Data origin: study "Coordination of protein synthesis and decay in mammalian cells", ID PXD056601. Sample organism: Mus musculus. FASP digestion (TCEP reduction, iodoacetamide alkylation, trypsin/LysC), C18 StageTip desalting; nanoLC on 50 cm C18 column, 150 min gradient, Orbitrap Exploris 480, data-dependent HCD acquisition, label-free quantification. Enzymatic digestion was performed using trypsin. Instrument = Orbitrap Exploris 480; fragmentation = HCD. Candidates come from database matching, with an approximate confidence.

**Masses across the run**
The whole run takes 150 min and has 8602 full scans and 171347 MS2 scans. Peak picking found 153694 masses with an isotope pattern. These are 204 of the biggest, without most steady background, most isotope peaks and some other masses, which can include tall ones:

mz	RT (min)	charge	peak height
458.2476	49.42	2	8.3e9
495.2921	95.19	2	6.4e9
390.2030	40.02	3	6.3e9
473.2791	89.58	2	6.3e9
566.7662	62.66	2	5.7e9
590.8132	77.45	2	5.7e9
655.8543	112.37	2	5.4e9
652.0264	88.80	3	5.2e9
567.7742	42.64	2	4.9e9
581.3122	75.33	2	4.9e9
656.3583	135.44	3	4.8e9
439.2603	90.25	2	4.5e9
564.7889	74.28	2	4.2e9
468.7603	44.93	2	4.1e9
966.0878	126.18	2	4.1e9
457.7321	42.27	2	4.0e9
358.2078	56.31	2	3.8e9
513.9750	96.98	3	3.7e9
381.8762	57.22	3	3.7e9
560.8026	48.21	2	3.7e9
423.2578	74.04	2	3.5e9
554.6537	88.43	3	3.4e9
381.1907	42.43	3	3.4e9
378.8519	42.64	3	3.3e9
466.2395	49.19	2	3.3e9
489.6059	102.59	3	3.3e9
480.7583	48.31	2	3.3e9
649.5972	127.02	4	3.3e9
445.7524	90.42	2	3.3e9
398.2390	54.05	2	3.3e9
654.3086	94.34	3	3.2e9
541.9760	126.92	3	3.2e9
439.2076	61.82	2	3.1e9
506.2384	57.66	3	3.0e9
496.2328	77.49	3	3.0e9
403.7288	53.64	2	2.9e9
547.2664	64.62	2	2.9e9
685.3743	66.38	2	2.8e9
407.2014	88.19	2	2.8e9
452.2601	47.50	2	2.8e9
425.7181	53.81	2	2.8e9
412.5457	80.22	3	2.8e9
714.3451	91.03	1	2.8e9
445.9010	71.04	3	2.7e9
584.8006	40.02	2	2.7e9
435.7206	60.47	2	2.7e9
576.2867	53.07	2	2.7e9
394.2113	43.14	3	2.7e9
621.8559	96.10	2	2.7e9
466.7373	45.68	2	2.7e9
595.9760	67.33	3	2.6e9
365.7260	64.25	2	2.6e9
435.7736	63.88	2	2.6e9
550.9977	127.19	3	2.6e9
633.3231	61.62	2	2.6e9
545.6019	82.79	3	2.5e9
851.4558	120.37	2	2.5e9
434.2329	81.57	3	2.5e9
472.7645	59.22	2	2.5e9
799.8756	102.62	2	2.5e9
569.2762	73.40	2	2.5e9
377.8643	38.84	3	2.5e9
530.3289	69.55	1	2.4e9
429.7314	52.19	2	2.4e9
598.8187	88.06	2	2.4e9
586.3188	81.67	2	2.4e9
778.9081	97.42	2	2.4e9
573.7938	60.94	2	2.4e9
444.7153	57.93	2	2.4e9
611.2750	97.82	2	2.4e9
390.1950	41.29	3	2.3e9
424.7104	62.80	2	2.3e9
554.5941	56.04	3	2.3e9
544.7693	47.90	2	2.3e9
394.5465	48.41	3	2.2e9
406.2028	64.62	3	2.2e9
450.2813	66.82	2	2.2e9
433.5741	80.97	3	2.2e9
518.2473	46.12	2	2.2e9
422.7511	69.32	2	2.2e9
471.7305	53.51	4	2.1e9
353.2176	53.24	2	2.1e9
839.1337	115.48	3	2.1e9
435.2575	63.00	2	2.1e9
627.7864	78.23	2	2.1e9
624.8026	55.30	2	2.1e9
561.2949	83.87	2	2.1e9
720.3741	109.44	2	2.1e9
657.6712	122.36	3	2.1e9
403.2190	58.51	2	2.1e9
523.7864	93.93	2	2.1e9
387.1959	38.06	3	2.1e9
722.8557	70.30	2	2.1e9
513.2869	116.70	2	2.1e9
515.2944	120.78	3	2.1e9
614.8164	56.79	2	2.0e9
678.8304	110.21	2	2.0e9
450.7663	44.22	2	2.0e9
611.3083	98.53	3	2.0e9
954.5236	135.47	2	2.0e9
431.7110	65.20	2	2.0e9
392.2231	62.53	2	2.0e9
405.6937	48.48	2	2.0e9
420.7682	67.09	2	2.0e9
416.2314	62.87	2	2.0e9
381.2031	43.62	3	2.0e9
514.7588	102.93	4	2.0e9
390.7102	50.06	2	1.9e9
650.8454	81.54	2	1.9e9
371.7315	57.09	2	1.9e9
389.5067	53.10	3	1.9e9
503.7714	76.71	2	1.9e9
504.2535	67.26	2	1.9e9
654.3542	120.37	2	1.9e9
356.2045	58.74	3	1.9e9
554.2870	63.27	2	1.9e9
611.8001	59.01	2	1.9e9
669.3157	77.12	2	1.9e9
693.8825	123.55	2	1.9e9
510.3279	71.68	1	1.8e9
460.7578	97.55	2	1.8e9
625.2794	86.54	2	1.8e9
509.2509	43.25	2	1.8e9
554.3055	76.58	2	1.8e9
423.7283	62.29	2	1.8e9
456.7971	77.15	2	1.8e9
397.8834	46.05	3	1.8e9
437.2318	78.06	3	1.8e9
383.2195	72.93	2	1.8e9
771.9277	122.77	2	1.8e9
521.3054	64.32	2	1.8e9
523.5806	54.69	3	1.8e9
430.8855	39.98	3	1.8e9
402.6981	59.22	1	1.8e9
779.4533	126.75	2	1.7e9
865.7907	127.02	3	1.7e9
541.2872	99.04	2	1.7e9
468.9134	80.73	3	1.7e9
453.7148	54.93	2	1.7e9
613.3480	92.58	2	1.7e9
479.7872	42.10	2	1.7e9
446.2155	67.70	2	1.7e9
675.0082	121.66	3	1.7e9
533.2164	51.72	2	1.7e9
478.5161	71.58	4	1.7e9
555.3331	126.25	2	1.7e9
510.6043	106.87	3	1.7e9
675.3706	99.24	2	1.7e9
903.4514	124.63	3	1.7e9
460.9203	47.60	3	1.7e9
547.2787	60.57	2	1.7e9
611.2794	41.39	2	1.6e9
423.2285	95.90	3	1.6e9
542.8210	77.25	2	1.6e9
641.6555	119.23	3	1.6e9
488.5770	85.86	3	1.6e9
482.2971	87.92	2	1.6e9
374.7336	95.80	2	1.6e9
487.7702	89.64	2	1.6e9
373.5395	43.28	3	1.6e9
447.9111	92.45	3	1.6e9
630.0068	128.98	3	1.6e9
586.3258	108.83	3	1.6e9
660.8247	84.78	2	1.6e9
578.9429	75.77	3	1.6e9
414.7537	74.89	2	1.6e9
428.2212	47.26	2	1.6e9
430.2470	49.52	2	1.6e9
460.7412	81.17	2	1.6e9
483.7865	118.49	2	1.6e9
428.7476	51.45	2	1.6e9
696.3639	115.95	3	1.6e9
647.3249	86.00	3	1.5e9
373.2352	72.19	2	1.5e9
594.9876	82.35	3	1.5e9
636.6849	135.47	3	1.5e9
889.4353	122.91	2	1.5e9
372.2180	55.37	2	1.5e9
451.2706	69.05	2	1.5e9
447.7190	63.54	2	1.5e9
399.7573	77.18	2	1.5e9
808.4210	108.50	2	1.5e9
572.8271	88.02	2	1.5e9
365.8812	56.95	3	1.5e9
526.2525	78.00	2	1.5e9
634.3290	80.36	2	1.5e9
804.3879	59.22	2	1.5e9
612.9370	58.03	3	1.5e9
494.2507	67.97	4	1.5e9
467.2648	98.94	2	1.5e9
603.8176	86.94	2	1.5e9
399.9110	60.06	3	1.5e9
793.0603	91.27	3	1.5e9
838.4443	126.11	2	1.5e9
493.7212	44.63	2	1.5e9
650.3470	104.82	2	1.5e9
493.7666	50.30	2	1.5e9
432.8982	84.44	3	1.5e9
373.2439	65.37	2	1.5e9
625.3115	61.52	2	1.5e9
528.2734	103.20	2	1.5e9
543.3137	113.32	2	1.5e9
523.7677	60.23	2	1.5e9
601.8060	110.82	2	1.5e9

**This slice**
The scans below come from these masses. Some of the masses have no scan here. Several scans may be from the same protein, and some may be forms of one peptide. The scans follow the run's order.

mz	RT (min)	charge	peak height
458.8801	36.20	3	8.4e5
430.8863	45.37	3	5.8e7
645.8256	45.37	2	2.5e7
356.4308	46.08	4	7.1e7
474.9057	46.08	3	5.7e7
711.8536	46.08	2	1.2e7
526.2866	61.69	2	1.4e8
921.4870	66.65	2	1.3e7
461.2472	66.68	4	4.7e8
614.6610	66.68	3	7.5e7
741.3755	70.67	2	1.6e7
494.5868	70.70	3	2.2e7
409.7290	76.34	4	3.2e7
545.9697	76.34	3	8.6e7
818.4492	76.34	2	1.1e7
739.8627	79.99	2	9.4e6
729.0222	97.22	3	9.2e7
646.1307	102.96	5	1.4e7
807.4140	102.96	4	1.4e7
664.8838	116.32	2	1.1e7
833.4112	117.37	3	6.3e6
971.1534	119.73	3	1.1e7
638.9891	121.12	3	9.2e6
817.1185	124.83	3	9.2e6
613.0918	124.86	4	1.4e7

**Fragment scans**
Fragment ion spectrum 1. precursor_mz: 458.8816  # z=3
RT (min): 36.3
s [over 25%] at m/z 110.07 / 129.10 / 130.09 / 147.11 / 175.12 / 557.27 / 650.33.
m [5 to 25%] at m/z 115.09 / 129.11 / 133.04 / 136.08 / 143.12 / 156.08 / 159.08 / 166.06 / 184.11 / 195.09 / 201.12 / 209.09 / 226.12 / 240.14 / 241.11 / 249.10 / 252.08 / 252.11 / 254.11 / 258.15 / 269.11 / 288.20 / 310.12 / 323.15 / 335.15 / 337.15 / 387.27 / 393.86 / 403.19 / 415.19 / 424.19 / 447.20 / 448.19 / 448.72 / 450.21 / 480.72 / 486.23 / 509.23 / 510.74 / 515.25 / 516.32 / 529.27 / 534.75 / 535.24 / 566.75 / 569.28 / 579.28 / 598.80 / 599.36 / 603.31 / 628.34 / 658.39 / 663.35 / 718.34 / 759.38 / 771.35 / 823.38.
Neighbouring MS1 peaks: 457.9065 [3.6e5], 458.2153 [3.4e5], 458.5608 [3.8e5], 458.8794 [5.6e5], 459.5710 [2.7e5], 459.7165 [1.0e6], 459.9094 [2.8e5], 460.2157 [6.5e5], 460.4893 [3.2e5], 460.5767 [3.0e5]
Hits: {"NKDGHC(+57.02)M(+15.99)EVIR": 0.99}
Marked peaks:
110.07  imm(H)
175.12  y1
759.38  y6-CH4SO
516.32  y4
415.19  b4
566.75  y9 2+
534.75  y9-CH4SO 2+
133.04  imm(C(cam))
226.12  b2-NH3
480.72  y7 2+
509.23  y8 2+
823.38  y6
288.20  y2
387.27  y3
448.72  y7-CH4SO 2+
310.12  int. DGH
663.35  y5
403.19  y6-H2O 2+
129.11  imm(R)

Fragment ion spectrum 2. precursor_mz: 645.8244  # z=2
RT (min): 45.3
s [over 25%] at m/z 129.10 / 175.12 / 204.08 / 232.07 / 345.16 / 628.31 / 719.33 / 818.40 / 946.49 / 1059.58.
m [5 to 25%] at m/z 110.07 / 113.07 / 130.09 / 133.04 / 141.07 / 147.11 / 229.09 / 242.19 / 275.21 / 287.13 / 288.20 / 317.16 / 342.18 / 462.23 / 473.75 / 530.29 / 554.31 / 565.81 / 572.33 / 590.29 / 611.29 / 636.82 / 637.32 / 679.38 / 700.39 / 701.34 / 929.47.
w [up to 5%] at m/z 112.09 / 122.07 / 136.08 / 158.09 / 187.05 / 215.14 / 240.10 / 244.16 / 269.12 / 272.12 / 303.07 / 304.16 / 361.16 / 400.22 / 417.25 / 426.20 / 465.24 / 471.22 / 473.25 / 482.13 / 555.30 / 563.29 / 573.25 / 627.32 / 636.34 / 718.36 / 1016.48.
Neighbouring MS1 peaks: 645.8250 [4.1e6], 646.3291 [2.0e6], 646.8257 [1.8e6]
Hits: {"C(+57.02)AIKVEQSAER": 0.99}
Marked peaks:
818.40  y7
232.07  b2
946.49  y8
719.33  y6
175.12  y1
204.08  a2
345.16  b3
1059.58  y9
473.75  y8 2+
590.29  y5
637.32  precursor-NH3 2+
636.82  precursor-H2O 2+
242.19  int. IK
530.29  y9 2+
317.16  a3
462.23  y4
572.33  b5
342.18  b6-H2O 2+
929.47  y8-NH3
133.04  a1
287.13  y2-NH3
565.81  y10 2+
554.31  b5-H2O
158.09  y1-NH3
465.24  y8-NH3 2+
112.09  imm(R-NH3)
304.16  y2
473.25  b4

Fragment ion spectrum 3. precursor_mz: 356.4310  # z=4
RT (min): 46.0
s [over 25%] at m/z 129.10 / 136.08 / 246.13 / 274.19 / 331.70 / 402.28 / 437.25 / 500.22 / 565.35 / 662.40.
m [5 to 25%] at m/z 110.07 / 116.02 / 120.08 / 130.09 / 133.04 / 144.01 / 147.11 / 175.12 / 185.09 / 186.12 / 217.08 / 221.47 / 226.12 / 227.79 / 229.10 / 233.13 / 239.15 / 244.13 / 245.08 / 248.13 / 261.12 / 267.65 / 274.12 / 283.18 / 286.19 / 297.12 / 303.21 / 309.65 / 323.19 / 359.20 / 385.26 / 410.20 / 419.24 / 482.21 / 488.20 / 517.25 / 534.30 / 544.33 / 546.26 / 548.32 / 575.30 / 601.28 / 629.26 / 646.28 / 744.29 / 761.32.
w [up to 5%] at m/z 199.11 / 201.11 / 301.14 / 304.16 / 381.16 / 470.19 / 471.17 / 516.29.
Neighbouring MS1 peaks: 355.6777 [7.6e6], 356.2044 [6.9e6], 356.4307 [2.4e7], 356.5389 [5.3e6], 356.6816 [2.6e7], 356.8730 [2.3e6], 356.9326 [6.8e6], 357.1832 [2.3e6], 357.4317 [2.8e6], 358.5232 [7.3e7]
Hits: {"C(+57.02)LKDEDPYVRK": 0.99}
Marked peaks:
565.35  y4
331.70  y5 2+
129.10  y1-H2O
402.28  y3
136.08  imm(Y)
662.40  y5
246.13  a2
500.22  b4-NH3
233.13  int. PY-CO
133.04  a1
488.20  int. KDED
303.21  y2
283.18  y4 2+
147.11  y1
221.47  y5 3+
385.26  y3-NH3
130.09  y1-NH3
629.26  b5-NH3
274.12  b2
761.32  b6
217.08  int. DE-CO
245.08  int. DE
548.32  y4-NH3
323.19  y5-NH3 2+
575.30  y9 2+
244.13  int. KD
261.12  int. PY
419.24  int. YVR
744.29  b6-NH3
286.19  y2-NH3
381.16  b6 2+

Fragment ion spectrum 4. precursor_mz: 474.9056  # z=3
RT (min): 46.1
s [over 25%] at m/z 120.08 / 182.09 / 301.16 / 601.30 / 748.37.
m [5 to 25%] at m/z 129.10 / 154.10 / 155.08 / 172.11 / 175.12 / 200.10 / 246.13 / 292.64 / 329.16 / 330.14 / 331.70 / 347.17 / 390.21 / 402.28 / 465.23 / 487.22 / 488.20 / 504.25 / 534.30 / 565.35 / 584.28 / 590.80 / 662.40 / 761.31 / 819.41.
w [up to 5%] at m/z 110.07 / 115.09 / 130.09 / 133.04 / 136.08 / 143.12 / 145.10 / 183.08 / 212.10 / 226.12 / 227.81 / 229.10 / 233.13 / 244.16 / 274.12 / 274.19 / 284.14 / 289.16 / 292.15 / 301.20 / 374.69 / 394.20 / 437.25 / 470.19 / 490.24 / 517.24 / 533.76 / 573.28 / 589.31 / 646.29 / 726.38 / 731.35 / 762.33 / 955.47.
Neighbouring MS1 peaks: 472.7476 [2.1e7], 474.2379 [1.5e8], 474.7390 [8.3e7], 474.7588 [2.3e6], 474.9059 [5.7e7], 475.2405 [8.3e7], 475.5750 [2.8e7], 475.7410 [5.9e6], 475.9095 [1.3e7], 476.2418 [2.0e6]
The same neutral mass as scan 3, at another charge and at about the same time. Shared peaks include that scan's b2, b6, y3, y4, y5 and y5 2+.
Hits: {"C(+57.02)LKDEDPYVRK": 0.99}
Marked peaks:
565.35  y4
331.70  y5 2+
662.40  y5
402.28  y3
246.13  a2
129.10  y1-H2O
761.31  b6
136.08  imm(Y)
517.24  b4
646.29  b5
133.04  a1
274.12  b2
130.09  y1-NH3
Likely interfering peptide: QAFPNTNR, 2+, precursor 474.24. Ions: y1 175.12, b2 200.10, y2 289.16, b3 347.17, y3 390.21, y4 504.25, y5 601.30, y6 748.37, y7 819.41

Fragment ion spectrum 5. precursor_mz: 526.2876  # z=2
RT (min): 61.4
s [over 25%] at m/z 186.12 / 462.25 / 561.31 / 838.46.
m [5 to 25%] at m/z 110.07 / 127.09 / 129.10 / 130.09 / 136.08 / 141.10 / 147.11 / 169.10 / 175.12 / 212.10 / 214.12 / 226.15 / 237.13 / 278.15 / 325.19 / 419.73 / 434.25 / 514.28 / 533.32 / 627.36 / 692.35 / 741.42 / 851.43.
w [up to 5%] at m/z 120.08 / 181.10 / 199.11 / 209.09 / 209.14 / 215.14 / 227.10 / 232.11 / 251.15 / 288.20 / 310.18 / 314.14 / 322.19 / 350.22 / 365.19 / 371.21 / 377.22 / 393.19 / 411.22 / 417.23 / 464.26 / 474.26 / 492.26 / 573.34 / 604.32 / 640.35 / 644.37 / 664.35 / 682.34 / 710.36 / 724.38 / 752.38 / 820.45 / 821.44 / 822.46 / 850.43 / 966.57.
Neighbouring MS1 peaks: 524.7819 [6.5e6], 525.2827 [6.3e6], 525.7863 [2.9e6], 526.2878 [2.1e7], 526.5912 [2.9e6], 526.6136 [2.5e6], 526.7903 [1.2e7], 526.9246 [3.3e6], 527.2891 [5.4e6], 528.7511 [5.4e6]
Hits: {"NVPNLHVMK": 0.99}
Marked peaks:
186.12  a2
838.46  y7
561.31  int. PNLHV
462.25  int. PNLH
129.10  y1-H2O
419.73  y7 2+
110.07  imm(H)
692.35  int. PNLHVM
214.12  b2
514.28  y4
147.11  y1
212.10  int. PN
325.19  int. PNL
627.36  y5
237.13  int. HV
130.09  y1-NH3
278.15  y2
377.22  y3
350.22  int. LHV
464.26  int. NLHV
365.19  int. NLH
411.22  y7-NH3 2+
251.15  int. LH
209.14  int. HV-CO
724.38  y6-NH3
821.44  y7-NH3

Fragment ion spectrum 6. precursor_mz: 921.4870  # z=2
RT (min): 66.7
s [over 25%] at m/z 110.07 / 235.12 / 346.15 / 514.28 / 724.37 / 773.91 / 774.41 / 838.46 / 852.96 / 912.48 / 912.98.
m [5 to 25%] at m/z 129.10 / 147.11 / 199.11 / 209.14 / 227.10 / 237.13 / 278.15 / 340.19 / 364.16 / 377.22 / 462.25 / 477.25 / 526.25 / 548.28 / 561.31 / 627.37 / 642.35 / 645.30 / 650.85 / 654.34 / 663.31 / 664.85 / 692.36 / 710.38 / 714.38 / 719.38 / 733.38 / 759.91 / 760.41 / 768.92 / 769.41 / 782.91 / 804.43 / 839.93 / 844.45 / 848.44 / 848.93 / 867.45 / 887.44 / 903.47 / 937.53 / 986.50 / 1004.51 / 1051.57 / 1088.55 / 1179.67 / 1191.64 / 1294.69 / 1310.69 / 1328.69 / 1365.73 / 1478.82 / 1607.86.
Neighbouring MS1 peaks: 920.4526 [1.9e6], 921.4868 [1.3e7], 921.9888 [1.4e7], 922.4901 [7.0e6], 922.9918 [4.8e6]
Compared with scan 5, the neutral mass is about 790.40 Da heavier. The peaks in common include scan 5's y1, y2, y3, y4, y5 and y7. Moved by the same mass: that scan's b2 to 1004.51 (b9 here).
Hits: {"HPELADKNVPNLHVMK": 0.99}
Marked peaks:
235.12  b2
912.98  precursor-NH3 2+
110.07  imm(H)
912.48  precursor-H2O 2+
838.46  y7
346.15  b3-H2O
724.37  y6-NH3
774.41  b14-H2O 2+ 13C
852.96  y15 2+
773.91  b14-H2O 2+
514.28  y4
733.38  b13 2+
1179.67  y10
227.10  int. PE
664.85  b12 2+
377.22  y3
782.91  b14 2+
561.31  int. PNLHV
645.30  b6-H2O
1004.51  b9
1051.57  y9
1478.82  y13
1365.73  y12
237.13  int. HV
986.50  b9-H2O
526.25  int. PELAD
839.93  b15-NH3 2+
340.19  int. PEL
462.25  int. PNLH
1328.69  b12
663.31  b6
848.93  b15 2+ 13C
1607.86  y14
1294.69  y11
278.15  y2
937.53  y8
364.16  b3
477.25  b4
129.10  y1-H2O
848.44  b15 2+
147.11  y1
548.28  b5
209.14  int. HV-CO
692.36  int. PNLHVM
1310.69  b12-H2O
844.45  y15-NH3 2+
627.37  y5
887.44  b8-H2O
199.11  int. PE-CO
654.34  int. PELADK
804.43  y14 2+

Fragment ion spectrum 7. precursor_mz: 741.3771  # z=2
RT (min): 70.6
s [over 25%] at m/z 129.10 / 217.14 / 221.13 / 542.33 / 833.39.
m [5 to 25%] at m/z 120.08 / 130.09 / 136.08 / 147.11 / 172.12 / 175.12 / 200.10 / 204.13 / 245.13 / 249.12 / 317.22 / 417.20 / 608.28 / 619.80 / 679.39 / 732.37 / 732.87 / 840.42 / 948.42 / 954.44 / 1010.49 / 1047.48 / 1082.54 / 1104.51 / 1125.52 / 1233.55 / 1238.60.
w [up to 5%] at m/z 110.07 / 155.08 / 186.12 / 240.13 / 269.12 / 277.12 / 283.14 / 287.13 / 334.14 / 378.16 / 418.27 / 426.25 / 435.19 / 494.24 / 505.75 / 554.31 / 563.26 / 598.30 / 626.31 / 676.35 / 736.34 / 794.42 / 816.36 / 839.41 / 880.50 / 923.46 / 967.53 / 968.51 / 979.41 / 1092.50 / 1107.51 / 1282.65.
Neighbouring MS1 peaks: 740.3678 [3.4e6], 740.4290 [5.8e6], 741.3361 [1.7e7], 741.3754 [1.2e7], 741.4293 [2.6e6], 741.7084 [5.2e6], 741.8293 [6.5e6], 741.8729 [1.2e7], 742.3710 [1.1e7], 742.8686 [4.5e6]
Hits: {"QASLKDYEETIGK": 0.99}
Marked peaks:
129.10  y1-H2O
204.13  y2
732.87  precursor-NH3 2+
147.11  y1
732.37  precursor-H2O 2+
954.44  y8
1082.54  y9
200.10  b2
136.08  imm(Y)
130.09  y1-NH3
317.22  y3
1282.65  y11
676.35  y6
839.41  y7
186.12  y2-H2O
269.12  b3-H2O
418.27  y4
287.13  b3
626.31  b6-NH3
Likely interfering peptide: TFEGVDPQNTSMR, 2+, precursor 741.33. Ions: y1 175.12, b2 249.12, b3 378.16, b4 435.19, y4 494.24, y5 608.28, y6 736.34, y7 833.39, y8 948.42, y9 1047.48, y10 1104.51, y11 1233.55

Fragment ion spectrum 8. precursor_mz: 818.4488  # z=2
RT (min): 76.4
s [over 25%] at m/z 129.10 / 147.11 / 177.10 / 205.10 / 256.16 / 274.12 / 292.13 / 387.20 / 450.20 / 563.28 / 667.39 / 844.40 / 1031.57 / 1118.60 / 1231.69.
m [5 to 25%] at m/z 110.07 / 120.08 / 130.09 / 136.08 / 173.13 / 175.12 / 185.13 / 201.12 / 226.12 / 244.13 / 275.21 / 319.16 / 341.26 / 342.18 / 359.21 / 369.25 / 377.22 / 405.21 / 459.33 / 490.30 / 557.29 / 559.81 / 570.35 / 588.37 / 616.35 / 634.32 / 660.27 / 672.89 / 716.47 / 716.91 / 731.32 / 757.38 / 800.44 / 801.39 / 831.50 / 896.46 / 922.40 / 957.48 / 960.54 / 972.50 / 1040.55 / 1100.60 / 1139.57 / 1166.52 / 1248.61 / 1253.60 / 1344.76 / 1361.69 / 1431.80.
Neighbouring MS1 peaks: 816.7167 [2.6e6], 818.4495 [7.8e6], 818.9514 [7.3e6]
Hits: {"GFSLLSAEDKEALKK": 0.99}
Marked peaks:
1118.60  y10
292.13  b3
129.10  y1-H2O
387.20  b4-H2O
1231.69  y11
274.12  b3-H2O
1031.57  y9
205.10  b2
147.11  y1
177.10  a2
716.47  y6
616.35  y11 2+
960.54  y8
405.21  b4
201.12  int. SL
120.08  imm(F)
275.21  y2
831.50  y7
377.22  a4
130.09  y1-NH3
173.13  int. SL-CO
559.81  y10 2+
459.33  y4
185.13  int. AL
1248.61  b12
244.13  int. DK
1361.69  b13
672.89  y12 2+
588.37  y5
1431.80  y13
1344.76  y12
1100.60  y10-H2O

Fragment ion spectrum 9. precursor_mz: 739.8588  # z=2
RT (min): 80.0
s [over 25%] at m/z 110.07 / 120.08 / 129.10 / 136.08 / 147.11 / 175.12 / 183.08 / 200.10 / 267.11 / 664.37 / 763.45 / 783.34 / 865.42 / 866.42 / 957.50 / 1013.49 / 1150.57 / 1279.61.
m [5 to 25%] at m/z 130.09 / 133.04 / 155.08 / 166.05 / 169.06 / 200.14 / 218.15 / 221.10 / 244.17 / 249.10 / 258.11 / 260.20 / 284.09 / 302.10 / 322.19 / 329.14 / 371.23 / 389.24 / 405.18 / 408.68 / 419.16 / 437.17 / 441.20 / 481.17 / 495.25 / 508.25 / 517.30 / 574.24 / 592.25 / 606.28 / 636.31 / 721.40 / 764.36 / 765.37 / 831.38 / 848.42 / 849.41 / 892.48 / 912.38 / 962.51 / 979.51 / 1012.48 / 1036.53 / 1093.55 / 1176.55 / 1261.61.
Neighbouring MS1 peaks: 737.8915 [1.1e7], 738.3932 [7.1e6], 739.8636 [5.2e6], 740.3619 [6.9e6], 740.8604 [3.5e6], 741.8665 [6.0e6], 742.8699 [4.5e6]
Hits: {"AQEGGGSEVFQELK": 0.99}
Marked peaks:
200.10  b2
129.10  y1-H2O
183.08  b2-NH3
1279.61  y12
664.37  y5
1150.57  y11
147.11  y1
120.08  imm(F)
517.30  y4
1093.55  y10
130.09  y1-NH3
1261.61  y12-H2O
979.51  y8
1036.53  y9
389.24  y3
260.20  y2
892.48  y7
329.14  b3
Likely interfering peptide: EGDYFTQQGEFR, 2+, precursor 738.82. Ions: y1 175.12, b3 302.10, y2 322.19, y4 508.25, y5 636.31, y6 764.36, y7 865.42, y8 1012.48

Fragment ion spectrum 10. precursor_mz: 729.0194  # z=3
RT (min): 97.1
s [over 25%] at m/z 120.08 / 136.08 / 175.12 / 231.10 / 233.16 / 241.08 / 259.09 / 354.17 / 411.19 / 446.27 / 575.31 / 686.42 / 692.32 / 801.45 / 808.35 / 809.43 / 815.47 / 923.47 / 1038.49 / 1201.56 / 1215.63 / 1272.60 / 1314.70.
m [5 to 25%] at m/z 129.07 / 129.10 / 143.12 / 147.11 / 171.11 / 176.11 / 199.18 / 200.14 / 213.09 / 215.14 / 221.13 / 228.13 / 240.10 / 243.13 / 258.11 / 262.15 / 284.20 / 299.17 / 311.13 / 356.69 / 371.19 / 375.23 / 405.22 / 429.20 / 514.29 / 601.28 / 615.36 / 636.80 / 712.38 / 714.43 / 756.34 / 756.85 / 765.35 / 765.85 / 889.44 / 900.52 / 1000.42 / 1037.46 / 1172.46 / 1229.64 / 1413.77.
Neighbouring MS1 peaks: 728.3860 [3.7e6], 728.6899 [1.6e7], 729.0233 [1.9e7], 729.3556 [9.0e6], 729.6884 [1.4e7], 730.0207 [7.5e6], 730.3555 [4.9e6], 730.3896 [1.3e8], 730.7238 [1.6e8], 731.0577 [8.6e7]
Hits: {"EELGLIEQAYDNPHEALSR picked at isotope +1": 0.80, "EELGLIEQ(+0.98)AYDNPHEALSR": 0.10}
Marked peaks, assuming the first:
809.43  y7
259.09  b2
411.19  b4-H2O
1038.49  y9
923.47  y8
1201.56  y10
354.17  b3-H2O
231.10  a2
1272.60  y11
175.12  y1
446.27  y4
241.08  b2-H2O
575.31  y5
692.32  y12-NH3 2+
136.08  imm(Y)
712.38  y6
243.13  int. EL
240.10  int. EQ-H2O
284.20  int. LGL
756.85  y13-NH3 2+
375.23  y3
601.28  y10 2+
171.11  int. LG
405.22  y7 2+
765.85  y13 2+ 13C
143.12  int. LG-CO
636.80  y11 2+
262.15  y2
429.20  b4
215.14  int. EL-CO
756.34  y13-H2O 2+
258.11  int. EQ
765.35  y13 2+
356.69  y6 2+
371.19  int. IEQ

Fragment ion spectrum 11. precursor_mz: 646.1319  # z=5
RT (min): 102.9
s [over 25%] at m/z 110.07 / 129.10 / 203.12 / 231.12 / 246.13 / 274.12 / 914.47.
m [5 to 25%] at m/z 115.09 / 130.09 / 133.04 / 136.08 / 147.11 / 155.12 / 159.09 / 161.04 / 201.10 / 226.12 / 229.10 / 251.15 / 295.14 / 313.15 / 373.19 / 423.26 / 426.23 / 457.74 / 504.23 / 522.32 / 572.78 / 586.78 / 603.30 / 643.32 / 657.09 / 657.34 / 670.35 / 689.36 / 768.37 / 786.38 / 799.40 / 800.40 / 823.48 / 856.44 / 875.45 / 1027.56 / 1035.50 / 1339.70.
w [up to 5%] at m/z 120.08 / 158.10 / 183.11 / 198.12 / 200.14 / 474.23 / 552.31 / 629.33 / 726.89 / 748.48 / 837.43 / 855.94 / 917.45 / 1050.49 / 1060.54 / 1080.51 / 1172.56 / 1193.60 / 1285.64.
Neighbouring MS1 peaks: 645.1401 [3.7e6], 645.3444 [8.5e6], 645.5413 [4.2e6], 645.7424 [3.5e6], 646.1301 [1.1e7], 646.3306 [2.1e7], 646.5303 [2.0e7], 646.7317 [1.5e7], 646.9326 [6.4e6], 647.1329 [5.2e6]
Hits: {"C(+57.02)IVMVPQWGTHQTVHLPSQLPQHEYLK": 0.99}
Marked peaks:
246.13  a2
914.47  y7
203.12  int. VM-CO
129.10  y1-H2O
110.07  imm(H)
274.12  b2
231.12  int. VM
1339.70  y11
226.12  int. PQ
670.35  y11 2+
373.19  b3
133.04  a1
159.09  imm(W)
147.11  y1
313.15  int. PSQ
875.45  y22 3+
504.23  b4
689.36  y5
130.09  y1-NH3
136.08  imm(Y)
457.74  y7 2+
603.30  b5
768.37  int. PQHEYL
295.14  int. PSQ-H2O
426.23  int. LPSQ
1027.56  y8
251.15  int. HL
423.26  y3
198.12  int. PQ-CO
1172.56  b10
726.89  y12 2+
552.31  y4

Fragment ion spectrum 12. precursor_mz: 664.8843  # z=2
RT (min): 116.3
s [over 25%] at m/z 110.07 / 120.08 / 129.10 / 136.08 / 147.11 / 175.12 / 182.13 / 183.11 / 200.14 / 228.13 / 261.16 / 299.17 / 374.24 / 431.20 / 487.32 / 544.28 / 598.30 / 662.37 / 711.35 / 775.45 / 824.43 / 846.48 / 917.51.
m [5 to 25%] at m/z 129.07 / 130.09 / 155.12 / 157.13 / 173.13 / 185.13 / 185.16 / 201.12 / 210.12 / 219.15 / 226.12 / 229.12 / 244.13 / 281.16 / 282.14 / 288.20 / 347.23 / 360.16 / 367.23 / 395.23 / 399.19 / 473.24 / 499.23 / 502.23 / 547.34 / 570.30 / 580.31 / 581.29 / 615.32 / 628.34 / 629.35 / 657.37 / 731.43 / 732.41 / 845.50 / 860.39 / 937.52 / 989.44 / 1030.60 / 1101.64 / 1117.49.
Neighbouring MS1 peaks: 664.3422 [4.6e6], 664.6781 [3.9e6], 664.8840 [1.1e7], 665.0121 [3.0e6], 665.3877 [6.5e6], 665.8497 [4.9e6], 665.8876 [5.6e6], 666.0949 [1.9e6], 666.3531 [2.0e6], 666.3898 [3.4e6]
Hits: {"QVALADMILINK": 0.99}
Marked peaks:
200.14  a2
261.16  y2
129.10  y1-H2O
917.51  y8
487.32  y4
147.11  y1
228.13  b2
374.24  y3
824.43  b8-H2O
846.48  y7
431.20  int. LADM
299.17  b3
711.35  b7-H2O
1101.64  y10
281.16  b3-H2O
937.52  b9-H2O
210.12  b2-H2O
580.31  b6-H2O
360.16  int. DMI
282.14  b3-NH3
130.09  y1-NH3
473.24  int. DMIL
1030.60  y9
395.23  b4-NH3
244.13  y2-NH3
581.29  b6-NH3
Likely interfering peptide: FVDHVFDEQVIDSLTVK, 3+, precursor 664.34. Ions: y3 347.23, b4 499.23, y5 547.34, b5 598.30, y6 662.37, y7 775.45, b7 860.39, b8 989.44, b9 1117.49

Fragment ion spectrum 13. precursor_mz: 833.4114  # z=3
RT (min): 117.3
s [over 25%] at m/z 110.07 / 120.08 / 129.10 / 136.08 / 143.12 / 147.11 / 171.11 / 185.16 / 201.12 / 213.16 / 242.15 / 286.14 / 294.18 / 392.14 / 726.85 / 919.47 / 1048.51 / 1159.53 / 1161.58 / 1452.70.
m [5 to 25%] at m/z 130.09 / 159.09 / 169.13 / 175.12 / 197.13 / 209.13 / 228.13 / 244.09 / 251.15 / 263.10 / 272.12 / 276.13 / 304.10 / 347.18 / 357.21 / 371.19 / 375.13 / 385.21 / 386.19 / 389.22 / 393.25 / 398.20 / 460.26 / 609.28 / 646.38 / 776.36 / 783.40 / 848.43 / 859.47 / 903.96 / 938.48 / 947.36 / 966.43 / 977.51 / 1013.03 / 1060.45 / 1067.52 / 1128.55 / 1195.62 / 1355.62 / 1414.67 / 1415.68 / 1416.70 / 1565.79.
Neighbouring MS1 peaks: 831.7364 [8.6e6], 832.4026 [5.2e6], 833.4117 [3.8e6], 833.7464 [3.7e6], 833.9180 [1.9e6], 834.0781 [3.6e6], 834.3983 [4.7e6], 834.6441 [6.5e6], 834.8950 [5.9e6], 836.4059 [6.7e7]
Hits: {"VADGMAFGALLPC(+57.02)KEC(+57.02)SGQLVFK": 0.99}
Marked peaks:
1452.70  y12
143.12  a2
726.85  y12 2+
286.14  b3
120.08  imm(F)
129.10  y1-H2O
171.11  b2
294.18  y2
147.11  y1
185.16  int. LV-CO
213.16  int. LV
242.15  int. QL
276.13  int. AFG
783.40  y13 2+
304.10  int. DGM
197.13  y3 2+
375.13  int. ADGM
244.09  int. ADG
977.51  y17 2+
1067.52  y9
130.09  y1-NH3
938.48  y8
1195.62  y10
389.22  int. FGAL
1013.03  y18 2+
1565.79  y13
386.19  int. PC(+57.02)K
393.25  y3

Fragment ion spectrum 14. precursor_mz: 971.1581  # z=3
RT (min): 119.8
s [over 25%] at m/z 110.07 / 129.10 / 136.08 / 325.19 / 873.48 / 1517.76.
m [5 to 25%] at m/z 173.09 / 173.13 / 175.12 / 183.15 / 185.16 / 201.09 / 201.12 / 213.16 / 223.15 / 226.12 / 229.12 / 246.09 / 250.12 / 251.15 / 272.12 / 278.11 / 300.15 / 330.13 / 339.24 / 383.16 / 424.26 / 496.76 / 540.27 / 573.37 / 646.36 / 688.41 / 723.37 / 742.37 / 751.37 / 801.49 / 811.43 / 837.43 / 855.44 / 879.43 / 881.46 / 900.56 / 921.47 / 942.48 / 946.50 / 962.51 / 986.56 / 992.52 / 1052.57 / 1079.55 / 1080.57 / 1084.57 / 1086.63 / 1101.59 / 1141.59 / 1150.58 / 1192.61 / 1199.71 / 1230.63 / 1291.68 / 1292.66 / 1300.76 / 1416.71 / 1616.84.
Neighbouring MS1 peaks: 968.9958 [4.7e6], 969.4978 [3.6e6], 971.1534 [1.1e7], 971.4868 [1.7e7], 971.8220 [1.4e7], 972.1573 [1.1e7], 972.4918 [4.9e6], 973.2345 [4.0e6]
Hits: {"KPM(+15.99)GPAHWEKIEAINQAIANEYEVR picked at isotope +1": 0.25, "HLQEKAALSVQDSSHSLPERFHEHK picked at isotope +1": 0.20, "KP(+15.99)MGPAHWEKIEAINQAIANEYEVR picked at isotope +1": 0.05, "KPMGP(+15.99)AHWEKIEAINQAIANEYEVR picked at isotope +1": 0.05}
Marked peaks, assuming the first:
110.07  imm(H)
136.08  imm(Y)
175.12  y1
1079.55  y18-H2O 2+
1291.68  b11
1192.61  y10

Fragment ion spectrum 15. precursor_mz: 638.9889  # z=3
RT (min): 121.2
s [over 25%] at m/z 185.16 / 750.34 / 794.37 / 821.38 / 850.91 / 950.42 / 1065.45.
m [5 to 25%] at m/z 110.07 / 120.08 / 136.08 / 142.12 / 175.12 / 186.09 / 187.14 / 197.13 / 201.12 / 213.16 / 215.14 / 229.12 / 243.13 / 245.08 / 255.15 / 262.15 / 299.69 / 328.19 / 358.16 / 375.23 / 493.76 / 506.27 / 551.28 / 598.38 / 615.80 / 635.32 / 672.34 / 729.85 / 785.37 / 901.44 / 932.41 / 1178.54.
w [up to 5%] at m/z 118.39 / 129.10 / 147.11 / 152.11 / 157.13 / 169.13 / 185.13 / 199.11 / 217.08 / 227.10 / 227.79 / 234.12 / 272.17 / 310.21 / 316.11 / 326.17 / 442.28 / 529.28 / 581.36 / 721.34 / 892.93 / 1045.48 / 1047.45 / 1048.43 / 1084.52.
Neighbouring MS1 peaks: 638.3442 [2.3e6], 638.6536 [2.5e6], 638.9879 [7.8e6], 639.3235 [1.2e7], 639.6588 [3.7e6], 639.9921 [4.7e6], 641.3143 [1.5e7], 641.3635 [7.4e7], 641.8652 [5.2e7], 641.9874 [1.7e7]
Hits: {"LTLEDLEDSWDRGIPR": 0.99}
Marked peaks:
794.37  y13 2+
850.91  y14 2+
493.76  y8 2+
729.85  y12 2+
187.14  a2
672.34  y11 2+
215.14  b2
175.12  y1
901.44  y15 2+
299.69  y5 2+
358.16  int. LED
197.13  b2-H2O
551.28  y9 2+
785.37  y13-H2O 2+
598.38  y5
615.80  y10 2+
255.15  y2-NH3
272.17  y2
310.21  b3-H2O
1084.52  y9-NH3
442.28  y4
892.93  y15-NH3 2+
721.34  y12-NH3 2+

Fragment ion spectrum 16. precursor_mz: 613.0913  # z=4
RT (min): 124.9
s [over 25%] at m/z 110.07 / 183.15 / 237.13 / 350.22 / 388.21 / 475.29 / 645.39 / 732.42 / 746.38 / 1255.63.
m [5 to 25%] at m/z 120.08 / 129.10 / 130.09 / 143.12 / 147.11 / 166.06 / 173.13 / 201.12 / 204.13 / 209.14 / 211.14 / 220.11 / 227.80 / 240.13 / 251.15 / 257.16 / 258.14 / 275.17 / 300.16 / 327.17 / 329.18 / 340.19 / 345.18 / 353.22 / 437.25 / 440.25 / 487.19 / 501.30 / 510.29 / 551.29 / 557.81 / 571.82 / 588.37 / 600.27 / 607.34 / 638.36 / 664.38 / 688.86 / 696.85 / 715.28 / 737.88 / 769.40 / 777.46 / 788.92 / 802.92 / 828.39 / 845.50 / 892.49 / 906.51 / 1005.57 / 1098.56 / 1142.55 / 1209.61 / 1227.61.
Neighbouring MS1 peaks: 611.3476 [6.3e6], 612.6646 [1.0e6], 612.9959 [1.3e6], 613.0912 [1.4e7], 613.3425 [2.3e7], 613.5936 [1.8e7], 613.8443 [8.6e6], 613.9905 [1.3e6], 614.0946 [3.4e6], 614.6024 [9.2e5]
Hits: {"VHLSNILDLHAYDILSGISLQK": 0.99}
Marked peaks:
746.38  b13 2+
732.42  y7
237.13  b2
475.29  y4
110.07  imm(H)
645.39  y6
350.22  b3
258.14  y2-NH3
571.82  b10 2+
664.38  b6
607.34  b11 2+
802.92  b14 2+
275.17  y2
201.12  int. LS
129.10  y1-H2O
147.11  y1
892.49  b8
487.19  int. HAYD
251.15  int. HL
173.13  int. LS-CO
1005.57  b9
257.16  y2-H2O
588.37  y5
551.29  b5
209.14  a2
688.86  b12 2+
777.46  b7
345.18  int. SGIS
130.09  y1-NH3
329.18  int. SLQ
437.25  b4

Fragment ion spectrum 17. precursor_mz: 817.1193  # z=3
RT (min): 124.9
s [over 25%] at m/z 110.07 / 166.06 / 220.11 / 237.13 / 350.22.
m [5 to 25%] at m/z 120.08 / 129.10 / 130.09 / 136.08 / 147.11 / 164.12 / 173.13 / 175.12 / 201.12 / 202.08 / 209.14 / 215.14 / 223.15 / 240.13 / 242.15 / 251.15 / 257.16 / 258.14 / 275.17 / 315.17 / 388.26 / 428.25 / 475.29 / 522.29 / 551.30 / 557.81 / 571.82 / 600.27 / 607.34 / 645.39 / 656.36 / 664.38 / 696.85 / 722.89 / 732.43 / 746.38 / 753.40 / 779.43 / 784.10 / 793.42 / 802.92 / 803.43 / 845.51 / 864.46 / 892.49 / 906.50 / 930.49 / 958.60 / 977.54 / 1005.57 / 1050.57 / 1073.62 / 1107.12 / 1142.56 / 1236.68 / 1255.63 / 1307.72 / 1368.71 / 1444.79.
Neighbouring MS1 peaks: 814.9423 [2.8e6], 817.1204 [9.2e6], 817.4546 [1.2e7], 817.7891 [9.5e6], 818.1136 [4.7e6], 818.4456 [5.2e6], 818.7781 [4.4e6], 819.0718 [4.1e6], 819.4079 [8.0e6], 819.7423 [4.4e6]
Same neutral mass as scan 16, in a different charge state and at about the same time. Recurring here: that scan's b11 2+, b13 2+, b14 2+, y1, y2, y4, y6 and y7.
Hits: {"VHLSNILDLHAYDILSGISLQK": 0.99}
Marked peaks:
237.13  b2
110.07  imm(H)
350.22  b3
129.10  y1-H2O
475.29  y4
209.14  a2
1307.72  y12
1236.68  y11
258.14  y2-NH3
251.15  int. HL
746.38  b13 2+
732.43  y7
892.49  b8
147.11  y1
1005.57  b9
136.08  imm(Y)
1107.12  y20 2+
845.51  y8
1073.62  y10
275.17  y2
257.16  y2-H2O
1050.57  y19 2+
1444.79  y13
201.12  int. LS
223.15  int. HL-CO
664.38  b6
958.60  y9
315.17  int. LSN
645.39  y6
130.09  y1-NH3
803.43  b14 2+ 13C
388.26  y3
571.82  b10 2+
722.89  y13 2+
173.13  int. LS-CO
802.92  b14 2+
551.30  b5
428.25  int. LSNI
607.34  b11 2+
784.10  y21 3+
779.43  y14 2+
242.15  int. LQ
202.08  int. SN

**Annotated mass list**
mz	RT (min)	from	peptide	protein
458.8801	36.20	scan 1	NKDGHC(+57.02)M(+15.99)EVIR	Zng1
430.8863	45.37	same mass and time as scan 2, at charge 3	C(+57.02)AIKVEQSAER	Ap2b1 (or a close relative)
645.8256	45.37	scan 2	C(+57.02)AIKVEQSAER	Ap2b1 (or a close relative)
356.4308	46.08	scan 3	C(+57.02)LKDEDPYVRK	Ap2b1 (or a close relative)
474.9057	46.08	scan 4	C(+57.02)LKDEDPYVRK	Ap2b1 (or a close relative)
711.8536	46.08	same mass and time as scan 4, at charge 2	C(+57.02)LKDEDPYVRK	Ap2b1 (or a close relative)
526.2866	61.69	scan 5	NVPNLHVMK	Rps10
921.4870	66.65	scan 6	HPELADKNVPNLHVMK	Rps10
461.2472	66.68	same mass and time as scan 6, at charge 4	HPELADKNVPNLHVMK	Rps10
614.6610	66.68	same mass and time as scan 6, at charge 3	HPELADKNVPNLHVMK	Rps10
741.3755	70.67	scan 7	QASLKDYEETIGK	Aldh7a1
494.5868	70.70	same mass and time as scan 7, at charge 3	QASLKDYEETIGK	Aldh7a1
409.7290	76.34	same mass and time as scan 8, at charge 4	GFSLLSAEDKEALKK	Parp1
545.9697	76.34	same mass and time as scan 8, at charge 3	GFSLLSAEDKEALKK	Parp1
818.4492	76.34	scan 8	GFSLLSAEDKEALKK	Parp1
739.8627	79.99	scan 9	AQEGGGSEVFQELK	Fam98a
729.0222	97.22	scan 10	EELGLIEQAYDNPHEALSR picked at isotope +1 (uncertain)	Prpf8
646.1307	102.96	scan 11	C(+57.02)IVMVPQWGTHQTVHLPSQLPQHEYLK	Prpf8
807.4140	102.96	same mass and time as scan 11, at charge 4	C(+57.02)IVMVPQWGTHQTVHLPSQLPQHEYLK	Prpf8
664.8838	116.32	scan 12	QVALADMILINK	Zng1
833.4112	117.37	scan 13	VADGMAFGALLPC(+57.02)KEC(+57.02)SGQLVFK	Parp1
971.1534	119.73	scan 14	KPM(+15.99)GPAHWEKIEAINQAIANEYEVR picked at isotope +1 (only a guess)	Fam98a, if the peptide is right
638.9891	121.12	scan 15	LTLEDLEDSWDRGIPR	Prpf8
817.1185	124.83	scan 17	VHLSNILDLHAYDILSGISLQK	Zng1
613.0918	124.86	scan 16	VHLSNILDLHAYDILSGISLQK	Zng1

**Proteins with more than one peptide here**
- Scans 1, 12, 16 and 17: 3 peptides of Zinc-regulated GTPase metalloprotein activator 1 (Zng1, Q8VEH6). These scans cover residues 191-202, 235-256 and 302-312 of its 393 residues.
- Scans 2, 3 and 4: 2 peptides of AP-2 complex subunit beta (Ap2b1, Q9DBG3). These scans cover residues 129-139 and 380-390 of its 937 residues. Each could also come from a close relative.
- Scans 5 and 6: 2 peptides of Small ribosomal subunit protein eS10 (Rps10, P63325). These scans cover residues 32-47 of its 165 residues.
- Scans 8 and 13: 2 peptides of Poly [ADP-ribose] polymerase (Parp1, Q921K2). These scans cover residues 183-197 and 284-306 of its 1014 residues.
- Scans 10, 11 and 15: 3 peptides of Pre-mRNA-processing-splicing factor 8 (Prpf8, Q99PV0). These scans cover residues 862-880, 1403-1418 and 2144-2170 of its 2335 residues.